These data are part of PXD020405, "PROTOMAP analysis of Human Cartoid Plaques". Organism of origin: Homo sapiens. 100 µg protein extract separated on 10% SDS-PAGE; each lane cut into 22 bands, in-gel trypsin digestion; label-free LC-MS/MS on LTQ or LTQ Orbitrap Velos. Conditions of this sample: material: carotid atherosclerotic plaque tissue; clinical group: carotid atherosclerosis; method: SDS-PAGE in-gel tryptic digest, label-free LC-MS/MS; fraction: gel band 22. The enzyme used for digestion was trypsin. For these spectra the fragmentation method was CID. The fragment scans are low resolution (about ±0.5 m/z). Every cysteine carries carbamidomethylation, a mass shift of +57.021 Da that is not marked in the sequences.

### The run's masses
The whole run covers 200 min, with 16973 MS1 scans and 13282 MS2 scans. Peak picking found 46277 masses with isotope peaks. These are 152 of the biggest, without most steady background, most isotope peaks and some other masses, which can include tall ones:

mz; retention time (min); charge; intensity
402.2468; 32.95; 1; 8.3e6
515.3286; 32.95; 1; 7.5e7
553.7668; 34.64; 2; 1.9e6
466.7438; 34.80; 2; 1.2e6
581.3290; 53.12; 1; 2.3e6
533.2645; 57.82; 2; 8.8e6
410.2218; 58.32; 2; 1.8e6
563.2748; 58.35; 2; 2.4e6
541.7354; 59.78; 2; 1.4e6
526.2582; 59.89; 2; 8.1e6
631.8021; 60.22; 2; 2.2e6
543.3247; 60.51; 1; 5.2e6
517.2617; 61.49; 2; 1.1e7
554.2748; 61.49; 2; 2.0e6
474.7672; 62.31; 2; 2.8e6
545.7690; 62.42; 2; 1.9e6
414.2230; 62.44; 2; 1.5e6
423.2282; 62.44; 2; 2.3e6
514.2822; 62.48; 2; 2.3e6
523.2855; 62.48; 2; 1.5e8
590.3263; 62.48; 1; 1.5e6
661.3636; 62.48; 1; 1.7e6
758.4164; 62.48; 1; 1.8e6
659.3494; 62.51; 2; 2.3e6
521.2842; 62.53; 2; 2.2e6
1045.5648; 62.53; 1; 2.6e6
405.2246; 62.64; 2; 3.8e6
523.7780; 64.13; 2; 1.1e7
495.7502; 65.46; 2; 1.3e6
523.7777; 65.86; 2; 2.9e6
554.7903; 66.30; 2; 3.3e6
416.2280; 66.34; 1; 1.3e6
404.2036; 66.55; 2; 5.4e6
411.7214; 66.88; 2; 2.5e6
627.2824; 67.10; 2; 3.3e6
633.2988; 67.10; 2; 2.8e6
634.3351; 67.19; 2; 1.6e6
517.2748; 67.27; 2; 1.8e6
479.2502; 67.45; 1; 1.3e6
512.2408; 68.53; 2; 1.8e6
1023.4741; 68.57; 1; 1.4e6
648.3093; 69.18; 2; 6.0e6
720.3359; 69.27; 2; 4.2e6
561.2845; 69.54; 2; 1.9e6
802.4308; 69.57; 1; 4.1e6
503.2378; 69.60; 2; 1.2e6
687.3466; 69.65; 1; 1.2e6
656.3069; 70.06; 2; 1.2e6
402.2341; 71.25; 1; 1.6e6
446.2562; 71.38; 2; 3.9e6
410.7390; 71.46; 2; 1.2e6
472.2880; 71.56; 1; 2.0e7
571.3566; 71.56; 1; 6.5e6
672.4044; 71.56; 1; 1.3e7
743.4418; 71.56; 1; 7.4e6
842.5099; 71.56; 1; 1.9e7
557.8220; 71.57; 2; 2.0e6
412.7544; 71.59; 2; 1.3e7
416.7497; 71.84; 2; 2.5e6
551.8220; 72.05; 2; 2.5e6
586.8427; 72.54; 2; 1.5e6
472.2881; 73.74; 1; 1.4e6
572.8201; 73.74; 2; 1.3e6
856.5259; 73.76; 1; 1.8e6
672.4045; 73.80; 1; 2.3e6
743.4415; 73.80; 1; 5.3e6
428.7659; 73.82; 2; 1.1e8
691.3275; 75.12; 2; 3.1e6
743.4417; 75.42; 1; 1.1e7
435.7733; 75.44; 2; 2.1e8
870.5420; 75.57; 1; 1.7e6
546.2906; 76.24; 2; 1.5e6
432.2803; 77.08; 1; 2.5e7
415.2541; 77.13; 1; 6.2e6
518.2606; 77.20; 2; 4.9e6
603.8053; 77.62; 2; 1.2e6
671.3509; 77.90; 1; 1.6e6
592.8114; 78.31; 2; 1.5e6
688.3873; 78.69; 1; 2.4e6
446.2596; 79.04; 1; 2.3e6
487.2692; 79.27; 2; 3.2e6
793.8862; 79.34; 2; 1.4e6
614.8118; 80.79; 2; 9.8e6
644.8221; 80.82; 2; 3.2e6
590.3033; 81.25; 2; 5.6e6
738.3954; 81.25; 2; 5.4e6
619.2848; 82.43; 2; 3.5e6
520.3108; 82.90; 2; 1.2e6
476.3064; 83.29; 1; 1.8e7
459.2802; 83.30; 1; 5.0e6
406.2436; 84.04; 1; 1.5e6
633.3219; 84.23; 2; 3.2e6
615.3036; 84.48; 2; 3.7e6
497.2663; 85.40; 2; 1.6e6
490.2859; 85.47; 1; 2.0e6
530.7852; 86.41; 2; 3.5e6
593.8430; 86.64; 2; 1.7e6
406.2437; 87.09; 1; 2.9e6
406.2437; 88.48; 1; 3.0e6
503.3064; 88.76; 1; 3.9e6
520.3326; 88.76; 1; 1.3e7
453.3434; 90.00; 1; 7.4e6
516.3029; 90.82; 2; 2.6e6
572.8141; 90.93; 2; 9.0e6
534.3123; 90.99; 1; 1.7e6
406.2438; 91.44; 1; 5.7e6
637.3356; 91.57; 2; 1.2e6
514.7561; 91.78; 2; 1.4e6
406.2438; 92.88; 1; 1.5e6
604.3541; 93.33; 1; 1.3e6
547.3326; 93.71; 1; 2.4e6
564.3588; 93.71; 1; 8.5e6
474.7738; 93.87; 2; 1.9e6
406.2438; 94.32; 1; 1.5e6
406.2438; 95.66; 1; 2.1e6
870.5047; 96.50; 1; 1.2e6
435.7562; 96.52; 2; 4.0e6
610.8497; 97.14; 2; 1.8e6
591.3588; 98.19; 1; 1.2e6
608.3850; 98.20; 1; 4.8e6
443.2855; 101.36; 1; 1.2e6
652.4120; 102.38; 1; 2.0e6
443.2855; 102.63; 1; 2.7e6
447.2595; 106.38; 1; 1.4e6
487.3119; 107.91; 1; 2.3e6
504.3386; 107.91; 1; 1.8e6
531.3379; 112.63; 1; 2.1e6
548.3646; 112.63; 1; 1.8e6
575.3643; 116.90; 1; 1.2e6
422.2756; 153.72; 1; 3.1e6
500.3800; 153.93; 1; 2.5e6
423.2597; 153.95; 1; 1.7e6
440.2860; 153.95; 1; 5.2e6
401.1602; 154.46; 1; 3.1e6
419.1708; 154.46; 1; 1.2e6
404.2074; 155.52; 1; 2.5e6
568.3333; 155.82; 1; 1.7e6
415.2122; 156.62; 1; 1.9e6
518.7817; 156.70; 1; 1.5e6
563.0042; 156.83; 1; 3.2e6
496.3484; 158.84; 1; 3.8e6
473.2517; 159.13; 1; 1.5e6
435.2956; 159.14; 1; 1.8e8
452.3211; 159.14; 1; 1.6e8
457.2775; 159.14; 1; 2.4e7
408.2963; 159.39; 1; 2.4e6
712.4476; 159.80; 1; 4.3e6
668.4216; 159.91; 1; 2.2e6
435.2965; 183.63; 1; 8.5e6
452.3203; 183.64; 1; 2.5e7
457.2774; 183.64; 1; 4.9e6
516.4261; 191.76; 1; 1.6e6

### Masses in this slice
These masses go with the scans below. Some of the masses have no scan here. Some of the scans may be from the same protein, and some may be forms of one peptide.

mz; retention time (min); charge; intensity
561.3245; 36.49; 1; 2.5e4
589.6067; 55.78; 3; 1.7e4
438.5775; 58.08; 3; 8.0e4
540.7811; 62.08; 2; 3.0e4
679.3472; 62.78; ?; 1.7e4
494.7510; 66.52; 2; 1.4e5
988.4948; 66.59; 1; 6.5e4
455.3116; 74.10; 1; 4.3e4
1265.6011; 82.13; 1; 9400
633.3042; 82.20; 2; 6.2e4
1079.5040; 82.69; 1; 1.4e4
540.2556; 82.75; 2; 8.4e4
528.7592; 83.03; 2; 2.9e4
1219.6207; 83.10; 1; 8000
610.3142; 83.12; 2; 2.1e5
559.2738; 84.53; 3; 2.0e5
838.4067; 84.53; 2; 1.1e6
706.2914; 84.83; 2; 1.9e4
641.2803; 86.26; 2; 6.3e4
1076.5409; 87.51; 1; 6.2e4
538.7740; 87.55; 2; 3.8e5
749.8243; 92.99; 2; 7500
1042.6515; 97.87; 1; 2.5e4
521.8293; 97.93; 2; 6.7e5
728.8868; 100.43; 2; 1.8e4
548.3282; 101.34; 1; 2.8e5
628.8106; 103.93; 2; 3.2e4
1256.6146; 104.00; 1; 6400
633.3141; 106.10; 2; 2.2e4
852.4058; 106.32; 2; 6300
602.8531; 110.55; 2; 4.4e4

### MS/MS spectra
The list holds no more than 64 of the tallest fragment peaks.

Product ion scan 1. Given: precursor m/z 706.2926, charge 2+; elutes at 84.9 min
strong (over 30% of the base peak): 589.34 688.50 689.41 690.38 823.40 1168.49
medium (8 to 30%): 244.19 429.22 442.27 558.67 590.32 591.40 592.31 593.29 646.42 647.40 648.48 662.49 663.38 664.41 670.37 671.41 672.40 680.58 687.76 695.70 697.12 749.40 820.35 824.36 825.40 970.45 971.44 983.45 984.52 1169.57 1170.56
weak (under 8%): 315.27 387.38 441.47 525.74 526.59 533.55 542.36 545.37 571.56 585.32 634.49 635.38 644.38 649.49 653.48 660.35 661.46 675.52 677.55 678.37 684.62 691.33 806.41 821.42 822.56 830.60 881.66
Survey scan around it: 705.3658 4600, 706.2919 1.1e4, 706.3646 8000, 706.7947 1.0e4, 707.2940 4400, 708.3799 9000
Best match: QWNYACM(+15.99)PTPQ (almost certain)
Peak identities: 244.19 = y2, 315.27 = b2, 429.22 = b3, 442.27 = y4, 589.34 = y5, 590.32 = y5+i, 592.31 = b4, 646.42 = b5-NH3, 647.40 = b5-NH3+i, 663.38 = b5, 664.41 = b5+i, 749.40 = y6, 806.41 = b6-NH3, 820.35 = y7, 821.42 = y7+i, 823.40 = b6, 824.36 = b6+i, 970.45 = b7, 971.44 = b7+i, 983.45 = y8, 984.52 = y8+i, 1168.49 = b9, 1169.57 = b9+i

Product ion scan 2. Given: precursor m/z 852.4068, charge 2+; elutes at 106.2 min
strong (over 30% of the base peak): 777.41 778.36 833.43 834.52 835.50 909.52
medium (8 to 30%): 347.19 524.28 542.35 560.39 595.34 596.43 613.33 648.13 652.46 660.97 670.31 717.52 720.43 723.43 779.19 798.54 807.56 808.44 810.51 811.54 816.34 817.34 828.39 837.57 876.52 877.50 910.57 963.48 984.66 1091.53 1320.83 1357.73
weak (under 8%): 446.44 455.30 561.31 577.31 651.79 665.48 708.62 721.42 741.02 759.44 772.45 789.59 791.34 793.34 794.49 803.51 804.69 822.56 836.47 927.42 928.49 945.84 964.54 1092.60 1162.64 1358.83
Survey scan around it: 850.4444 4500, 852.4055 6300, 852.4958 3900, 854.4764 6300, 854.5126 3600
Best match: (+27.99)-EILGTAQSVGCNVDGR (highly likely)
Peak identities: 347.19 = y3, 446.44 = y4, 524.28 = b5-H2O, 542.35 = b5, 560.39 = y5, 595.34 = b6-H2O, 596.43 = b6-H2O+i, 613.33 = b6, 660.97 = y13²⁺, 717.52 = y14²⁺, 720.43 = y6, 723.43 = b7-H2O, 759.44 = y7-H2O, 777.41 = y7, 778.36 = y7+i, 810.51 = b8-H2O, 828.39 = b8, 876.52 = y8, 877.50 = y8+i, 909.52 = b9-H2O, 910.57 = b9-H2O+i, 927.42 = b9, 963.48 = y9, 964.54 = y9+i, 984.66 = b10, 1091.53 = y10, 1092.60 = y10+i, 1162.64 = y11, 1357.73 = b13, 1358.83 = b13+i

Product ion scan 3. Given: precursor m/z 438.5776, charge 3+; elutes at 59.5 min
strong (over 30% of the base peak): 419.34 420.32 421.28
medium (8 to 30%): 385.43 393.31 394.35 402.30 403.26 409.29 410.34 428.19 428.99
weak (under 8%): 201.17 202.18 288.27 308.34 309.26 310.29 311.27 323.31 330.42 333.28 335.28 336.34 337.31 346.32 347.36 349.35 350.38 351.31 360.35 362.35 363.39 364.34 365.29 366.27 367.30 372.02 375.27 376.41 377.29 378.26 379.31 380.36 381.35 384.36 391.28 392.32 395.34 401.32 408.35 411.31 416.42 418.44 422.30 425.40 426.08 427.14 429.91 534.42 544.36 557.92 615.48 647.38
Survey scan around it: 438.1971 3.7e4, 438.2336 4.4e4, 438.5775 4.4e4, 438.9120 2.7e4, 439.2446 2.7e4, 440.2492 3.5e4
Best match: no peptide assigned

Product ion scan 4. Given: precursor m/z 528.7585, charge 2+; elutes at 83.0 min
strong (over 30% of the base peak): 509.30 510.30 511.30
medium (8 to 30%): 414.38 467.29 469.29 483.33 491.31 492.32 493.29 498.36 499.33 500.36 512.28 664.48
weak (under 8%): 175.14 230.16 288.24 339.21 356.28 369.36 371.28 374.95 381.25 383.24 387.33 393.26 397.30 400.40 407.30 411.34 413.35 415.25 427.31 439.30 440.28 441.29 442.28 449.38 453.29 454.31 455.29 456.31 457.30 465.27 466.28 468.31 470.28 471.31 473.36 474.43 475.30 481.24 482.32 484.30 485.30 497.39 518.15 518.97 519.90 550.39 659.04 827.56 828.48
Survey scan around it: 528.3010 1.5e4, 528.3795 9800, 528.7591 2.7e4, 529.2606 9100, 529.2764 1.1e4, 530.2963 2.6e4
Best match: N(+0.98)NYNYVIR (about even); else NN(+0.98)YNYVIR (less likely)
The site of the modification is ambiguous.
Peak identities (first sequence): 175.14 = y1, 230.16 = b2, 288.24 = y2, 369.36 = y3-H2O, 387.33 = y3, 393.26 = b3, 414.38 = y6²⁺, 550.39 = y4, 664.48 = y5, 827.56 = y6, 828.48 = y6+i

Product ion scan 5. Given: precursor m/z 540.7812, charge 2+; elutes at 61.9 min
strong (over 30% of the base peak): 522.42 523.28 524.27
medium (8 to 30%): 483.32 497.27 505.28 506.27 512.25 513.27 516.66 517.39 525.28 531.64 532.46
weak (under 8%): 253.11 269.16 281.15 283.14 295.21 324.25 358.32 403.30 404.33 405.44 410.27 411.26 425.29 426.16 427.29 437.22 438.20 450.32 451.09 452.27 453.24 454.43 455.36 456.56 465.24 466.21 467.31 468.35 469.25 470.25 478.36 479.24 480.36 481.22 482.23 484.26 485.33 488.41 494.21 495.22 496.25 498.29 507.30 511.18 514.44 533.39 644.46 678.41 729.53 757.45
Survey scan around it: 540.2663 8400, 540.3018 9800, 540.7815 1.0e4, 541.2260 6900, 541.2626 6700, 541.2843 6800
Best match: (+27.99)-SHALQLNNR (less likely)
Peak identities: 253.11 = b2, 324.25 = b3, 403.30 = y3, 437.22 = b4, 483.32 = y8²⁺, 516.66 = y4, 531.64 = precursor-H2O²⁺, 644.46 = y5, 678.41 = b6, 757.45 = y6

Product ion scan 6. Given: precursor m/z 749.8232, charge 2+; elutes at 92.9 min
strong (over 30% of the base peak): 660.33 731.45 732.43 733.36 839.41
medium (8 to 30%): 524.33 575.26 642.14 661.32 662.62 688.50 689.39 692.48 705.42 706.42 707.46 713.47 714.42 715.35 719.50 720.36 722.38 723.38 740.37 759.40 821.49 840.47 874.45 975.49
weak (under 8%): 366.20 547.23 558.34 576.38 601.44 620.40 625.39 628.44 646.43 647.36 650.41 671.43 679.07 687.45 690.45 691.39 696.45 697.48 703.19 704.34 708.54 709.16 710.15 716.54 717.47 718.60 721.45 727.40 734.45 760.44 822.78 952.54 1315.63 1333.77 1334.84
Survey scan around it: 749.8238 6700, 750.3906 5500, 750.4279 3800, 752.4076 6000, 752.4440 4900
Best match: EGCEAIVDTGTSLM(+15.99) (almost certain)
Peak identities: 366.20 = y3, 524.33 = y5, 547.23 = b5, 625.39 = y6, 660.33 = b6, 661.32 = b6+i, 722.38 = y7-H2O, 740.37 = y7, 759.40 = b7, 760.44 = b7+i, 821.49 = y8-H2O, 839.41 = y8, 840.47 = y8+i, 874.45 = b8, 952.54 = y9, 975.49 = b9, 1315.63 = b13-H2O, 1333.77 = b13, 1334.84 = b13+i

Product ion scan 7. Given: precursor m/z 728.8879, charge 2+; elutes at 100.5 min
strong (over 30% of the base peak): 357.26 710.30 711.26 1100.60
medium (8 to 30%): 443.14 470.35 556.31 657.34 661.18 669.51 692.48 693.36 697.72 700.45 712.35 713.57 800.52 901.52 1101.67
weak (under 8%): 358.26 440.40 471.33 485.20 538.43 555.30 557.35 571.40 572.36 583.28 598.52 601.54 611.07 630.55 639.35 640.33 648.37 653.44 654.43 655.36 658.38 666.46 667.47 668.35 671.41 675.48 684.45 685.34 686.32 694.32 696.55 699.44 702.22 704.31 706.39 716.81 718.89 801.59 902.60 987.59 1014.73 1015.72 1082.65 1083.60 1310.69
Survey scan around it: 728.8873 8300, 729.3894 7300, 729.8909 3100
Best match: (+27.99)-TGQQLTSDQLPIK (highly likely)
Peak identities: 357.26 = y3, 358.26 = y3+i, 443.14 = b4, 470.35 = y4, 471.33 = y4+i, 538.43 = b5-H2O, 556.31 = b5, 557.35 = b5+i, 598.52 = y5, 639.35 = b6-H2O, 657.34 = b6, 658.38 = b6+i, 800.52 = y7, 801.59 = y7+i, 901.52 = y8, 902.60 = y8+i, 987.59 = b9, 1014.73 = y9, 1015.72 = y9+i, 1100.60 = b10, 1101.67 = b10+i

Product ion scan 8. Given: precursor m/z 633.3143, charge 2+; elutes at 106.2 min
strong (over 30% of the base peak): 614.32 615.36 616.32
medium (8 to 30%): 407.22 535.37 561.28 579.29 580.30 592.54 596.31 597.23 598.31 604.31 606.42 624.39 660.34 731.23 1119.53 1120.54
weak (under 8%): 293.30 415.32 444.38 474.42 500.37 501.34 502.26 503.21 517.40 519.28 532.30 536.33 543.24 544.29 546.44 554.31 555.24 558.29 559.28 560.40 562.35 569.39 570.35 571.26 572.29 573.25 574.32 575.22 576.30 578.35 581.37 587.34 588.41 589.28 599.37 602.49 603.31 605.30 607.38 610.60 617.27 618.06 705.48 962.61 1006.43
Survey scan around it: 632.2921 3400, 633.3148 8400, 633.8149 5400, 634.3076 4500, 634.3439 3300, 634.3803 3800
Best match: (+27.99)-QM(+15.99)EQVAQFLK (highly likely)
Peak identities: 407.22 = y3, 517.40 = y4-H2O, 535.37 = y4, 536.33 = y4+i, 543.24 = b4-H2O, 561.28 = b4, 588.41 = y5-H2O, 606.42 = y5, 607.38 = y5+i, 624.39 = precursor-H2O²⁺, 660.34 = b5, 705.48 = y6, 731.23 = b6, 962.61 = y8, 1006.43 = b8, 1119.53 = b9, 1120.54 = b9+i

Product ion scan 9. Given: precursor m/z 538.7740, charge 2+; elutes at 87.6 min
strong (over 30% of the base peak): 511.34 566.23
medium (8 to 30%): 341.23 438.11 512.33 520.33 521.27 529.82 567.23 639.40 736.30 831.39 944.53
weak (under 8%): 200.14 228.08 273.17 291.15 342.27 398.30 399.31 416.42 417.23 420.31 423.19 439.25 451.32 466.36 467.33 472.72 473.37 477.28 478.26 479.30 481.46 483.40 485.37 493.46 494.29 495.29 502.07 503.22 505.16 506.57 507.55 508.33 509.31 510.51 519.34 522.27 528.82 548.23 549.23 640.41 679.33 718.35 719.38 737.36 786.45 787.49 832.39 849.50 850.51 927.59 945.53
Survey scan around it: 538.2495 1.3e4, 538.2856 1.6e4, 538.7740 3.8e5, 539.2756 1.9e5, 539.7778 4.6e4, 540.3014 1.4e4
Best match: NIIGLQM(+15.99)GTN (almost certain)
Peak identities: 200.14 = a2, 228.08 = b2, 291.15 = y3, 341.23 = b3, 398.30 = b4, 399.31 = b4+i, 438.11 = y4, 439.25 = y4+i, 483.40 = a5, 494.29 = b5-NH3, 495.29 = b5-NH3+i, 511.34 = b5, 512.33 = b5+i, 529.82 = precursor-H2O²⁺, 548.23 = y5-H2O, 549.23 = y5-NH3, 566.23 = y5, 567.23 = y5+i, 639.40 = b6, 640.41 = b6+i, 718.35 = y7-H2O, 736.30 = y7, 737.36 = y7+i, 786.45 = b7, 787.49 = b7+i, 831.39 = y8-H2O, 849.50 = y8, 850.51 = y8+i, 944.53 = b9

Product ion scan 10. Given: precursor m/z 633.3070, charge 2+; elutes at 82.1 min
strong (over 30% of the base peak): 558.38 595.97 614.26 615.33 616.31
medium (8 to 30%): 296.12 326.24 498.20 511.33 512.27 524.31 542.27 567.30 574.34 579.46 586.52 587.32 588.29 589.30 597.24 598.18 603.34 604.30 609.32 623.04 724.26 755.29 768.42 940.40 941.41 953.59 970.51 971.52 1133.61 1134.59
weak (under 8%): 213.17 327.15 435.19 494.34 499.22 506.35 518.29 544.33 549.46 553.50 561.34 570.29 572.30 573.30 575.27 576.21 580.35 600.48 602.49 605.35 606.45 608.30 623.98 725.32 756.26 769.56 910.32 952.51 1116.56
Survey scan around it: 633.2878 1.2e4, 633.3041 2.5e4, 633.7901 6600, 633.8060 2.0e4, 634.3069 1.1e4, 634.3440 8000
Best match: IVLGQEQDSYGG (almost certain)
Peak identities: 213.17 = b2, 296.12 = y3, 326.24 = b3, 494.34 = b5-NH3, 498.20 = y5, 499.22 = y5+i, 511.33 = b5, 512.27 = b5+i, 608.30 = y6-H2O, 755.29 = y7, 756.26 = y7+i, 768.42 = b7, 769.56 = b7+i, 940.40 = y9, 941.41 = y9+i, 952.51 = b9-H2O, 970.51 = b9, 971.52 = b9+i, 1116.56 = b10-NH3, 1133.61 = b10, 1134.59 = b10+i

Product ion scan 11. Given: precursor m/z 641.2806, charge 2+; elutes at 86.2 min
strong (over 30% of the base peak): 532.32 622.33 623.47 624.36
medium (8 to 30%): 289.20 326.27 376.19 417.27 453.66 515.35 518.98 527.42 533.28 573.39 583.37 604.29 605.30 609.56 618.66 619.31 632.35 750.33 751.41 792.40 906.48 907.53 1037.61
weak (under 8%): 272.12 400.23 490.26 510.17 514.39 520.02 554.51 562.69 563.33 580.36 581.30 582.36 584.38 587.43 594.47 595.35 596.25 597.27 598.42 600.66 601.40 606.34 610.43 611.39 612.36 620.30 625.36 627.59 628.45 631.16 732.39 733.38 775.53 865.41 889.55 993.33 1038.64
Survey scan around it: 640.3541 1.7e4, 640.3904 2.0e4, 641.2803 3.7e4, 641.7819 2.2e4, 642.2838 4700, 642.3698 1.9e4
Best match: (+27.99)-EAFNM(+15.99)IDQNR (highly likely)
Peak identities: 272.12 = y2-NH3, 289.20 = y2, 376.19 = b3, 400.23 = y3-NH3, 417.27 = y3, 453.66 = y7²⁺, 490.26 = b4, 515.35 = y4-NH3, 527.42 = y8²⁺, 532.32 = y4, 533.28 = y4+i, 619.31 = b5-H2O, 632.35 = precursor-H2O²⁺, 732.39 = b6-H2O, 750.33 = b6, 751.41 = b6+i, 792.40 = y6, 865.41 = b7, 906.48 = y7, 907.53 = y7+i, 993.33 = b8

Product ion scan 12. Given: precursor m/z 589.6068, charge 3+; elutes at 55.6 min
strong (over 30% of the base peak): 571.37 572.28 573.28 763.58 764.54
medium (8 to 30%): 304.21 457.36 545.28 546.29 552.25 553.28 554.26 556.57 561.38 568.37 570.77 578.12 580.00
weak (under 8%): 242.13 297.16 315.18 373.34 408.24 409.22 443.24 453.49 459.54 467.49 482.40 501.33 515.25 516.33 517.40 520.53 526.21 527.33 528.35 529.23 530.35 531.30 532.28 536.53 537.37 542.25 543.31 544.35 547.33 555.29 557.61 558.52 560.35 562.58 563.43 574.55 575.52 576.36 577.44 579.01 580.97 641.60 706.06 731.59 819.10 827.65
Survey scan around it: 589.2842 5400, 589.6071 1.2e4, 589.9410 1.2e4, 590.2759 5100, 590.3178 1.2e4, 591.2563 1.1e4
Best match: IAGDM(+15.99)RATCPAFNGNR (more likely than not)
Peak identities: 242.13 = b3, 304.21 = y5²⁺, 545.28 = b10²⁺ or y10-H2O²⁺, 552.25 = y15³⁺, 554.26 = y10²⁺, 763.58 = y13²⁺

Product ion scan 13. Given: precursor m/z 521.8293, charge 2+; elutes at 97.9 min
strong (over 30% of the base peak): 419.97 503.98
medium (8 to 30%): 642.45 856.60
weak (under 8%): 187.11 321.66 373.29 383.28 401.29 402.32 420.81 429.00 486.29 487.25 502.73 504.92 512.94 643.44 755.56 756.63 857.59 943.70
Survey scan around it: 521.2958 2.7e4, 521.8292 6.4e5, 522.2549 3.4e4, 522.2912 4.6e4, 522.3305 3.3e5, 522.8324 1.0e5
Best match: VSTLPAITLK (highly likely)
Peak identities: 187.11 = b2, 373.29 = a4, 383.28 = b4-H2O, 401.29 = b4, 402.32 = b4+i, 419.97 = y8-H2O²⁺, 512.94 = precursor-H2O²⁺, 642.45 = y6, 643.44 = y6+i, 856.60 = y8, 857.59 = y8+i

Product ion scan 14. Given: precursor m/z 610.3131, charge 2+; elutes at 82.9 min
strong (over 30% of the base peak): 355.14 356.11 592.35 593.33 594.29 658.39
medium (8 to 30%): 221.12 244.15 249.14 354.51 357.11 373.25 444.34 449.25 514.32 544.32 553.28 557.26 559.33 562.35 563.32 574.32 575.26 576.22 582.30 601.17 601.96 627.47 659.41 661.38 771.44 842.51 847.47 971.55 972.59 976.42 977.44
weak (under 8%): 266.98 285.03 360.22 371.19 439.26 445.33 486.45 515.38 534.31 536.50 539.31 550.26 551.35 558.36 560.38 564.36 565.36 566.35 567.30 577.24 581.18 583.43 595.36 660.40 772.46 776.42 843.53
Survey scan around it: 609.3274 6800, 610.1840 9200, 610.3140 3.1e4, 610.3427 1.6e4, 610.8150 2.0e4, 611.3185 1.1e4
Best match: FTEAIVDAEPK (almost certain)
Peak identities: 221.12 = a2, 244.15 = y2, 249.14 = b2, 360.22 = b3-H2O, 373.25 = y3, 444.34 = y4, 449.25 = b4, 486.45 = y9²⁺, 534.31 = a5, 544.32 = b5-H2O, 559.33 = y5, 560.38 = y5+i, 562.35 = b5, 563.32 = b5+i, 658.39 = y6, 659.41 = y6+i, 661.38 = b6, 771.44 = y7, 772.46 = y7+i, 776.42 = b7, 842.51 = y8, 843.53 = y8+i, 847.47 = b8, 971.55 = y9, 972.59 = y9+i, 976.42 = b9, 977.44 = b9+i

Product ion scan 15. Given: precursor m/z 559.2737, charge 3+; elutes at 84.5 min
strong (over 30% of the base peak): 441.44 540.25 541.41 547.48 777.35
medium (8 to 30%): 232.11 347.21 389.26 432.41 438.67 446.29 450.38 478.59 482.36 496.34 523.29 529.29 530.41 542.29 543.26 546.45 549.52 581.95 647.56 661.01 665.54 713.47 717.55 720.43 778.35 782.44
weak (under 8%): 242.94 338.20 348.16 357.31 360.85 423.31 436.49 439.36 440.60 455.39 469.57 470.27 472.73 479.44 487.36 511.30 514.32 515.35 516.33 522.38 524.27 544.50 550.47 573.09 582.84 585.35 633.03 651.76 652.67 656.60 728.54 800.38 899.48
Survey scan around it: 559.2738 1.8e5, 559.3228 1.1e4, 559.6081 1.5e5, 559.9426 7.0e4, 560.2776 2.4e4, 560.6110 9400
Compared with scan 2, the neutral mass is about 28.00 Da lighter. Recurring here: that scan's y3, y4, y6, y7, y13²⁺ and y14²⁺. Moved by the same mass: that scan's b5 to 514.32, b6 to 585.35, b8 to 800.38, b9 to 899.48.
Best match: EILGTAQSVGCNVDGR (almost certain)
Peak identities: 232.11 = y2, 338.20 = b3-H2O, 347.21 = y3, 389.26 = y7²⁺, 438.67 = y8²⁺, 441.44 = b9-H2O²⁺, 446.29 = y4, 450.38 = b9²⁺, 482.36 = y9²⁺, 496.34 = b5-H2O, 514.32 = b5, 546.45 = y10²⁺, 581.95 = y11²⁺, 585.35 = b6, 661.01 = y13²⁺, 665.54 = b13²⁺, 713.47 = b7, 717.55 = y14²⁺, 720.43 = y6, 777.35 = y7, 778.35 = y7+i, 782.44 = b8-H2O, 800.38 = b8, 899.48 = b9

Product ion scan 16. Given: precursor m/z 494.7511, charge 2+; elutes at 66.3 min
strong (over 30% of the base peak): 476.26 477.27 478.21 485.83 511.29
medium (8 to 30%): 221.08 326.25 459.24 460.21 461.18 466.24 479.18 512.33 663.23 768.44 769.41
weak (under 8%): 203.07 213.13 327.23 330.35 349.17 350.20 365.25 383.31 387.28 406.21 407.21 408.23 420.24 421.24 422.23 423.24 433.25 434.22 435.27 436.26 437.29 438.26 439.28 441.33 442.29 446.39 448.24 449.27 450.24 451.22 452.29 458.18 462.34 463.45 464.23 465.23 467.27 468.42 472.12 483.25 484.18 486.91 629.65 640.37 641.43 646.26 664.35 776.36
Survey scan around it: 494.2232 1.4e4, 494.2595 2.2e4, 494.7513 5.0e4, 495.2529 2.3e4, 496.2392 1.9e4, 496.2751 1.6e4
Relative to scan 10, this peptide measures about 277.11 Da lighter. The peaks in common include that scan's b2, b3, b5 and b7. Shifted by that mass: that scan's y5 to 221.08 (y2 here), y7 to 478.21 (y4 here), y9 to 663.23 (y6 here).
Best match: IVLGQEQDS (highly likely); else LVLGQEQDS (less likely)
Mass alone cannot separate the I and L versions.
Peak identities (first sequence): 203.07 = y2-H2O, 213.13 = b2, 221.08 = y2, 326.25 = b3, 349.17 = y3, 365.25 = b4-H2O, 383.31 = b4, 460.21 = y4-H2O, 478.21 = y4, 479.18 = y4+i, 485.83 = precursor-H2O²⁺, 511.29 = b5, 512.33 = b5+i, 640.37 = b6, 641.43 = b6+i, 646.26 = y6-NH3, 663.23 = y6, 664.35 = y6+i, 768.44 = b7, 769.41 = b7+i, 776.36 = y7

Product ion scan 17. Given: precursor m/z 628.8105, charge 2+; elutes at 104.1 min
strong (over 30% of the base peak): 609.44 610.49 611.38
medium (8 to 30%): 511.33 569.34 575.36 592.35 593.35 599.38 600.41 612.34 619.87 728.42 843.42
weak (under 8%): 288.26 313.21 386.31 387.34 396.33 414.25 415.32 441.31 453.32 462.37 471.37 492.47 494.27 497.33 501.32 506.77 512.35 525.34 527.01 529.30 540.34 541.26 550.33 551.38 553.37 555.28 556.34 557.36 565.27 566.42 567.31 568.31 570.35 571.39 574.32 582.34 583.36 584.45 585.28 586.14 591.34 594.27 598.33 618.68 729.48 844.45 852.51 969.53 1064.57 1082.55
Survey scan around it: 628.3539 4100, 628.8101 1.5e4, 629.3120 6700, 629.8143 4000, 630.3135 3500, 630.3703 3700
Best match: (+27.99)-LNGTDPEDVIR (highly likely)
Peak identities: 288.26 = y2, 313.21 = b3, 386.31 = a4, 387.34 = y3, 396.33 = b4-H2O, 414.25 = b4, 511.33 = b5-H2O, 529.30 = b5, 619.87 = precursor-H2O²⁺, 728.42 = y6, 729.48 = y6+i, 843.42 = y7, 844.45 = y7+i, 852.51 = b8-H2O, 969.53 = b9, 1064.57 = b10-H2O, 1082.55 = b10

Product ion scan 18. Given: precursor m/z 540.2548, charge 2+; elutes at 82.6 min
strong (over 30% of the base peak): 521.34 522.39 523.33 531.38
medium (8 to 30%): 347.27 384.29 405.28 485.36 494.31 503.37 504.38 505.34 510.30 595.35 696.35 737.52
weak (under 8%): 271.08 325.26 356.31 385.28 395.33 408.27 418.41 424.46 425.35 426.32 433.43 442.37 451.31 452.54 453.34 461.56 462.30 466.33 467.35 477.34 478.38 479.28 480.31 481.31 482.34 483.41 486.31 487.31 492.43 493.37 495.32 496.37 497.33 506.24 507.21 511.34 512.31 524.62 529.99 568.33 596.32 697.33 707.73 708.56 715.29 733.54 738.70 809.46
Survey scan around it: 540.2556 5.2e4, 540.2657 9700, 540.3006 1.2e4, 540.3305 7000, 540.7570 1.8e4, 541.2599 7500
Best match: (+27.99)-ELLTTM(+15.99)GDR (highly likely)
Peak identities: 347.27 = y3, 356.31 = a3, 384.29 = b3, 385.28 = b3+i, 405.28 = y7²⁺, 467.35 = b4-H2O, 485.36 = b4, 486.31 = b4+i, 494.31 = y4, 531.38 = precursor-H2O²⁺, 568.33 = b5-H2O, 595.35 = y5, 596.32 = y5+i, 696.35 = y6, 697.33 = y6+i, 809.46 = y7

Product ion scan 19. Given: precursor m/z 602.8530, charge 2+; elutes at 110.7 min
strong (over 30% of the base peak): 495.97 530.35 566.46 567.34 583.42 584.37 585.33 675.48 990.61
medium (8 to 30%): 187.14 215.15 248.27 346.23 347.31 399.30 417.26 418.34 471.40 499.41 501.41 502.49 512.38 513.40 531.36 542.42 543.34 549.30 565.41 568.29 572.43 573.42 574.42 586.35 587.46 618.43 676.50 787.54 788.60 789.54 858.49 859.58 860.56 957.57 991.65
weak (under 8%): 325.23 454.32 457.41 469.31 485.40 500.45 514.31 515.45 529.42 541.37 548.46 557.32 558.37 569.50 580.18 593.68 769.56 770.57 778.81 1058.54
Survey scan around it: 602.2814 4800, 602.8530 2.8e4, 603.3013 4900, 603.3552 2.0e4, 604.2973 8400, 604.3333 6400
Best match: TLMALGSLAVTK (almost certain)
Peak identities: 187.14 = a2, 215.15 = b2, 248.27 = y2, 346.23 = b3, 347.31 = y3, 399.30 = b4-H2O, 417.26 = b4, 418.34 = y4, 495.97 = y10²⁺, 512.38 = b5-H2O, 530.35 = b5, 531.36 = y5, 618.43 = y6, 675.48 = y7, 676.50 = y7+i, 769.56 = b8-H2O, 787.54 = b8, 788.60 = y8, 789.54 = y8+i, 858.49 = b9, 859.58 = y9, 860.56 = y9+i, 957.57 = b10, 990.61 = y10, 991.65 = y10+i, 1058.54 = b11

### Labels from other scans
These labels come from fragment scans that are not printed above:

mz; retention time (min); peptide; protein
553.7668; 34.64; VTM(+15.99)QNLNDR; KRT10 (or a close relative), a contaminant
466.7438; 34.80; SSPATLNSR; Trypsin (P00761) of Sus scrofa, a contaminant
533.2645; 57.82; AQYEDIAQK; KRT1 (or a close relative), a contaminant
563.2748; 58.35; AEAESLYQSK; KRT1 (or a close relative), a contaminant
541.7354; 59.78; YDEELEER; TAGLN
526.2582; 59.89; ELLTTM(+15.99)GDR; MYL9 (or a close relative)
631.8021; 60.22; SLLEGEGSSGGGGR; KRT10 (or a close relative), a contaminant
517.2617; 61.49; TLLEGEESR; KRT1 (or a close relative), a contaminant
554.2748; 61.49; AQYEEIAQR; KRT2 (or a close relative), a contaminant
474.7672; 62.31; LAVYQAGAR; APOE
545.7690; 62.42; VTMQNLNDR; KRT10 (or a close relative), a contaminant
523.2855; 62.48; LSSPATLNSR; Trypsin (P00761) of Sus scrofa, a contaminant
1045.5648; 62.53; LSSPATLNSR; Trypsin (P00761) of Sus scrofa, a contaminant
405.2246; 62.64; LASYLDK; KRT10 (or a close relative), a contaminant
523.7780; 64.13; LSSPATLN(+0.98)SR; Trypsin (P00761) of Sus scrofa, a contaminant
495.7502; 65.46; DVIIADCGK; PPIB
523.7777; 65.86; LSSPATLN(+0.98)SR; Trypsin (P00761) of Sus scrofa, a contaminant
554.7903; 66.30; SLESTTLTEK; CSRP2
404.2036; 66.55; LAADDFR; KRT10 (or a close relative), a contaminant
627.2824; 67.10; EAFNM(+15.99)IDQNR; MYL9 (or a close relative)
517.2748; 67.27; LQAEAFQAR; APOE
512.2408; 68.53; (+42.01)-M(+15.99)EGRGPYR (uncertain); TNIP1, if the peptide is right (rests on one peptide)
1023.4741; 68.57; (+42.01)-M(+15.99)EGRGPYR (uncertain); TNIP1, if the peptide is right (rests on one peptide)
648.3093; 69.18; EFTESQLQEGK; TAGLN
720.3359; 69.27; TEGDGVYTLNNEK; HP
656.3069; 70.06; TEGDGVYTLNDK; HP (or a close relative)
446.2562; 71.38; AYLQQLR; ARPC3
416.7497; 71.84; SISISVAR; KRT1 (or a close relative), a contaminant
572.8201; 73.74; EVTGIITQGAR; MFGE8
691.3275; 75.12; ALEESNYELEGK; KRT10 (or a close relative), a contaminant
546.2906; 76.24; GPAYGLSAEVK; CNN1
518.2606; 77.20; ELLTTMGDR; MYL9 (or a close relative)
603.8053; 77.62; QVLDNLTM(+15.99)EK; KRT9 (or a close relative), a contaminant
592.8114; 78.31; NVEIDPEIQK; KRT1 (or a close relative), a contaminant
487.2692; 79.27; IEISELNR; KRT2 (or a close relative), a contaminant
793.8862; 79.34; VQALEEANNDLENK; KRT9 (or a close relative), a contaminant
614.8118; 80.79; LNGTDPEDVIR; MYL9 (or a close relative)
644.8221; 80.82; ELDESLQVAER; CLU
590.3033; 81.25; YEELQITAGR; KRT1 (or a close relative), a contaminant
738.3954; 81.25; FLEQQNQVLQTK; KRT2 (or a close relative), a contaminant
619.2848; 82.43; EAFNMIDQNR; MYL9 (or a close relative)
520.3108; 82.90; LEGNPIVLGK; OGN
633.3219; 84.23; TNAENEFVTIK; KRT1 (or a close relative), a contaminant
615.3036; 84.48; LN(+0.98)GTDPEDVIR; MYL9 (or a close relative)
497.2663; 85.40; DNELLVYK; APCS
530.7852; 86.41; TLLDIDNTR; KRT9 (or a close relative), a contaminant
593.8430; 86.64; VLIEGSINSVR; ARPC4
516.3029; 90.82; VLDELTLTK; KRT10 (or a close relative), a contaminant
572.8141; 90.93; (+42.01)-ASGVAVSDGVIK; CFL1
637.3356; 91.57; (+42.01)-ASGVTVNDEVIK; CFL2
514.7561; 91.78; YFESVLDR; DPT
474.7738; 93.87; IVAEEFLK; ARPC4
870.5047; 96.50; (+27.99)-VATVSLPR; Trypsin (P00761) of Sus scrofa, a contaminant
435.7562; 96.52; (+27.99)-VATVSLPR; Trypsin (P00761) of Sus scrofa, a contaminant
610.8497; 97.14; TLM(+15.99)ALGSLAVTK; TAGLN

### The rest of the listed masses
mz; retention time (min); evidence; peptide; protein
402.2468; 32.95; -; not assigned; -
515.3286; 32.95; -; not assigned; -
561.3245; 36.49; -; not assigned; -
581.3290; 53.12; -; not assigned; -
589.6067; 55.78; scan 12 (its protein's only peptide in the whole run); IAGDM(+15.99)RATCPAFNGNR (uncertain); GVINP1, if the peptide is right (rests on one peptide)
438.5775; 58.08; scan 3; not assigned; -
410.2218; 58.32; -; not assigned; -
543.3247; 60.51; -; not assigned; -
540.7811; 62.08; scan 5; (+27.99)-SHALQLNNR (only a guess); C4B (or a close relative), if the peptide is right
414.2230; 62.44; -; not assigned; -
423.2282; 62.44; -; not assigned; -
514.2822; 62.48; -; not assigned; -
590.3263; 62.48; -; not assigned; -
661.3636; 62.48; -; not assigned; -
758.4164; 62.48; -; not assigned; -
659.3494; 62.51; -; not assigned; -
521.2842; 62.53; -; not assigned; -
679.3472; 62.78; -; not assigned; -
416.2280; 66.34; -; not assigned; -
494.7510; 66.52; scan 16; IVLGQEQDS; APCS (or a close relative)
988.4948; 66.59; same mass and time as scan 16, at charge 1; IVLGQEQDS; APCS (or a close relative)
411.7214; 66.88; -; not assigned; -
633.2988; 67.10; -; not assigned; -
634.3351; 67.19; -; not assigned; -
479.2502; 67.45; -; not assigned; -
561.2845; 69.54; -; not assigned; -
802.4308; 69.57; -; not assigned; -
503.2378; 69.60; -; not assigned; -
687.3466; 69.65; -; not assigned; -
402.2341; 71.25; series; likely a PEG-type polymer or detergent, one of a series with steps of C2H4O; -
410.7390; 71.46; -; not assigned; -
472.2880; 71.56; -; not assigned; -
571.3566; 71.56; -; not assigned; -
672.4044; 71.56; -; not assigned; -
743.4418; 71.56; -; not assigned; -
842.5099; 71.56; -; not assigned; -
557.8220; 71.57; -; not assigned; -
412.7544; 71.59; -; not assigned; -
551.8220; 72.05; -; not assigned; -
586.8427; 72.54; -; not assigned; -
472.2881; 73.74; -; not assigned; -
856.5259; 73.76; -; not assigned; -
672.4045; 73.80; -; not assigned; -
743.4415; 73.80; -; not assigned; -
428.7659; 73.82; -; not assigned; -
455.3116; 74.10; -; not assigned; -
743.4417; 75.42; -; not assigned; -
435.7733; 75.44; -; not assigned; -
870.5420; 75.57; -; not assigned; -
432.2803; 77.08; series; likely a PEG-type polymer or detergent, one of a series with steps of C2H4O; -
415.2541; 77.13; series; likely a PEG-type polymer or detergent, one of a series with steps of C2H4O; -
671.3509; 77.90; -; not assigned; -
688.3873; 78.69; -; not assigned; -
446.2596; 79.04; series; likely a PEG-type polymer or detergent, one of a series with steps of C2H4O; -
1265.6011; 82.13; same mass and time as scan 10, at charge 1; IVLGQEQDSYGG; APCS
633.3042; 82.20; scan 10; IVLGQEQDSYGG; APCS
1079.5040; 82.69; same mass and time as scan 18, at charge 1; (+27.99)-ELLTTM(+15.99)GDR; MYL9 (or a close relative)
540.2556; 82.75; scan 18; (+27.99)-ELLTTM(+15.99)GDR; MYL9 (or a close relative)
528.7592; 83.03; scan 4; N(+0.98)NYNYVIR (site uncertain); FRZB
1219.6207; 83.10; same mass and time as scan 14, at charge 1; FTEAIVDAEPK; ABI3BP
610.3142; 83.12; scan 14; FTEAIVDAEPK; ABI3BP
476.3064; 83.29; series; likely a PEG-type polymer or detergent, one of a series with steps of C2H4O; -
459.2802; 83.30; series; likely a PEG-type polymer or detergent, one of a series with steps of C2H4O; -
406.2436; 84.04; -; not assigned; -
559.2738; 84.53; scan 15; EILGTAQSVGCNVDGR; RPL12
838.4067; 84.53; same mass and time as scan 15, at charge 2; EILGTAQSVGCNVDGR; RPL12
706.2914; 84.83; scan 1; QWNYACM(+15.99)PTPQ; DPT
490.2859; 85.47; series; likely a PEG-type polymer or detergent, one of a series with steps of C2H4O; -
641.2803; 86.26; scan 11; (+27.99)-EAFNM(+15.99)IDQNR; MYL9 (or a close relative)
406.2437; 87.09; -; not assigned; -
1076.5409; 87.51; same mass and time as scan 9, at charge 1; NIIGLQM(+15.99)GTN; CNN1
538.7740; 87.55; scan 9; NIIGLQM(+15.99)GTN; CNN1
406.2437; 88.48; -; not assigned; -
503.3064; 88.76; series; likely a PEG-type polymer or detergent, one of a series with steps of C2H4O; -
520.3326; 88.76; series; likely a PEG-type polymer or detergent, one of a series with steps of C2H4O; -
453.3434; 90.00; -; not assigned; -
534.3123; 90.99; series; likely a PEG-type polymer or detergent, one of a series with steps of C2H4O; -
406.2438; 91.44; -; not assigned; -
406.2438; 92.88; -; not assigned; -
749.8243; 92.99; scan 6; EGCEAIVDTGTSLM(+15.99); CTSD
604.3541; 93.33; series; likely a PEG-type polymer or detergent, one of a series with steps of C2H4O; -
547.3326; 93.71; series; likely a PEG-type polymer or detergent, one of a series with steps of C2H4O; -
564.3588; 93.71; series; likely a PEG-type polymer or detergent, one of a series with steps of C2H4O; -
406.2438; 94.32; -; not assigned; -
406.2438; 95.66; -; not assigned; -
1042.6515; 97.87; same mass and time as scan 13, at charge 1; VSTLPAITLK; CTSD
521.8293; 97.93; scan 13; VSTLPAITLK; CTSD
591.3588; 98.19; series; likely a PEG-type polymer or detergent, one of a series with steps of C2H4O; -
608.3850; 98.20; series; likely a PEG-type polymer or detergent, one of a series with steps of C2H4O; -
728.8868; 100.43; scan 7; (+27.99)-TGQQLTSDQLPIK; ABI3BP
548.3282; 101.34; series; likely a PEG-type polymer or detergent, one of a series with steps of C2H4O; -
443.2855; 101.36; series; likely a PEG-type polymer or detergent, one of a series with steps of C2H4O; -
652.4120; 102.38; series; likely a PEG-type polymer or detergent, one of a series with steps of C2H4O; -
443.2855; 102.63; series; likely a PEG-type polymer or detergent, one of a series with steps of C2H4O; -
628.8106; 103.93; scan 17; (+27.99)-LNGTDPEDVIR; MYL9 (or a close relative)
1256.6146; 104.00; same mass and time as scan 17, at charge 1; (+27.99)-LNGTDPEDVIR; MYL9 (or a close relative)
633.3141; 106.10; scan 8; (+27.99)-QM(+15.99)EQVAQFLK; TAGLN
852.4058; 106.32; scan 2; (+27.99)-EILGTAQSVGCNVDGR; RPL12
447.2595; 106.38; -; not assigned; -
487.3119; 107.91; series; likely a PEG-type polymer or detergent, one of a series with steps of C2H4O; -
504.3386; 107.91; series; likely a PEG-type polymer or detergent, one of a series with steps of C2H4O; -
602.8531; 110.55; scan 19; TLMALGSLAVTK; TAGLN
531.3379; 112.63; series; likely a PEG-type polymer or detergent, one of a series with steps of C2H4O; -
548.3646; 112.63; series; likely a PEG-type polymer or detergent, one of a series with steps of C2H4O; -
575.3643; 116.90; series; likely a PEG-type polymer or detergent, one of a series with steps of C2H4O; -
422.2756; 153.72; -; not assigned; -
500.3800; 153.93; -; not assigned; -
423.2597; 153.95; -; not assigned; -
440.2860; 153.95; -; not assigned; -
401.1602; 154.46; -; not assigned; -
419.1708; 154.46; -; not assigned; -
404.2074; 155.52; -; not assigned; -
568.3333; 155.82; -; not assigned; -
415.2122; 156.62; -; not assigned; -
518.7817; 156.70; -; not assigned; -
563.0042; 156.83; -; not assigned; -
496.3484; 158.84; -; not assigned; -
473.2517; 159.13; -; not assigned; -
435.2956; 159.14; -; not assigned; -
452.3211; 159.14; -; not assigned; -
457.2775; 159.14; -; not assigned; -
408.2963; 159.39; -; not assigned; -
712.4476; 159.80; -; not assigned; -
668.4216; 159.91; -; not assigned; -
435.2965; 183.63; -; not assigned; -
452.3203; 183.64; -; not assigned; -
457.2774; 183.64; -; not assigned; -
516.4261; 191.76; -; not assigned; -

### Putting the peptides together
- Scans 6 and 13: 2 peptides of Cathepsin D (CTSD, P07339). These scans cover residues 288-301 and 332-341 of its 412 residues.
- Scans 7 and 14: 2 peptides of Target of Nesh-SH3 (ABI3BP, Q7Z7G0). These scans cover residues 81-91 and 1017-1029 of its 1068 residues.
- Scans 8 and 19: 2 peptides of Transgelin (TAGLN, Q01995). These scans cover residues 90-99 and 129-140 of its 201 residues.
- Scans 10 and 16: 2 peptides of Serum amyloid P-component (APCS, P02743). These scans cover residues 150-161 of its 223 residues. 1 of the peptides could also come from a close relative.
- Scans 11, 17 and 18: 3 peptides of Myosin regulatory light polypeptide 9 (MYL9, P24844). These scans cover residues 36-45, 94-104 and 125-133 of its 172 residues. Each could also come from a close relative.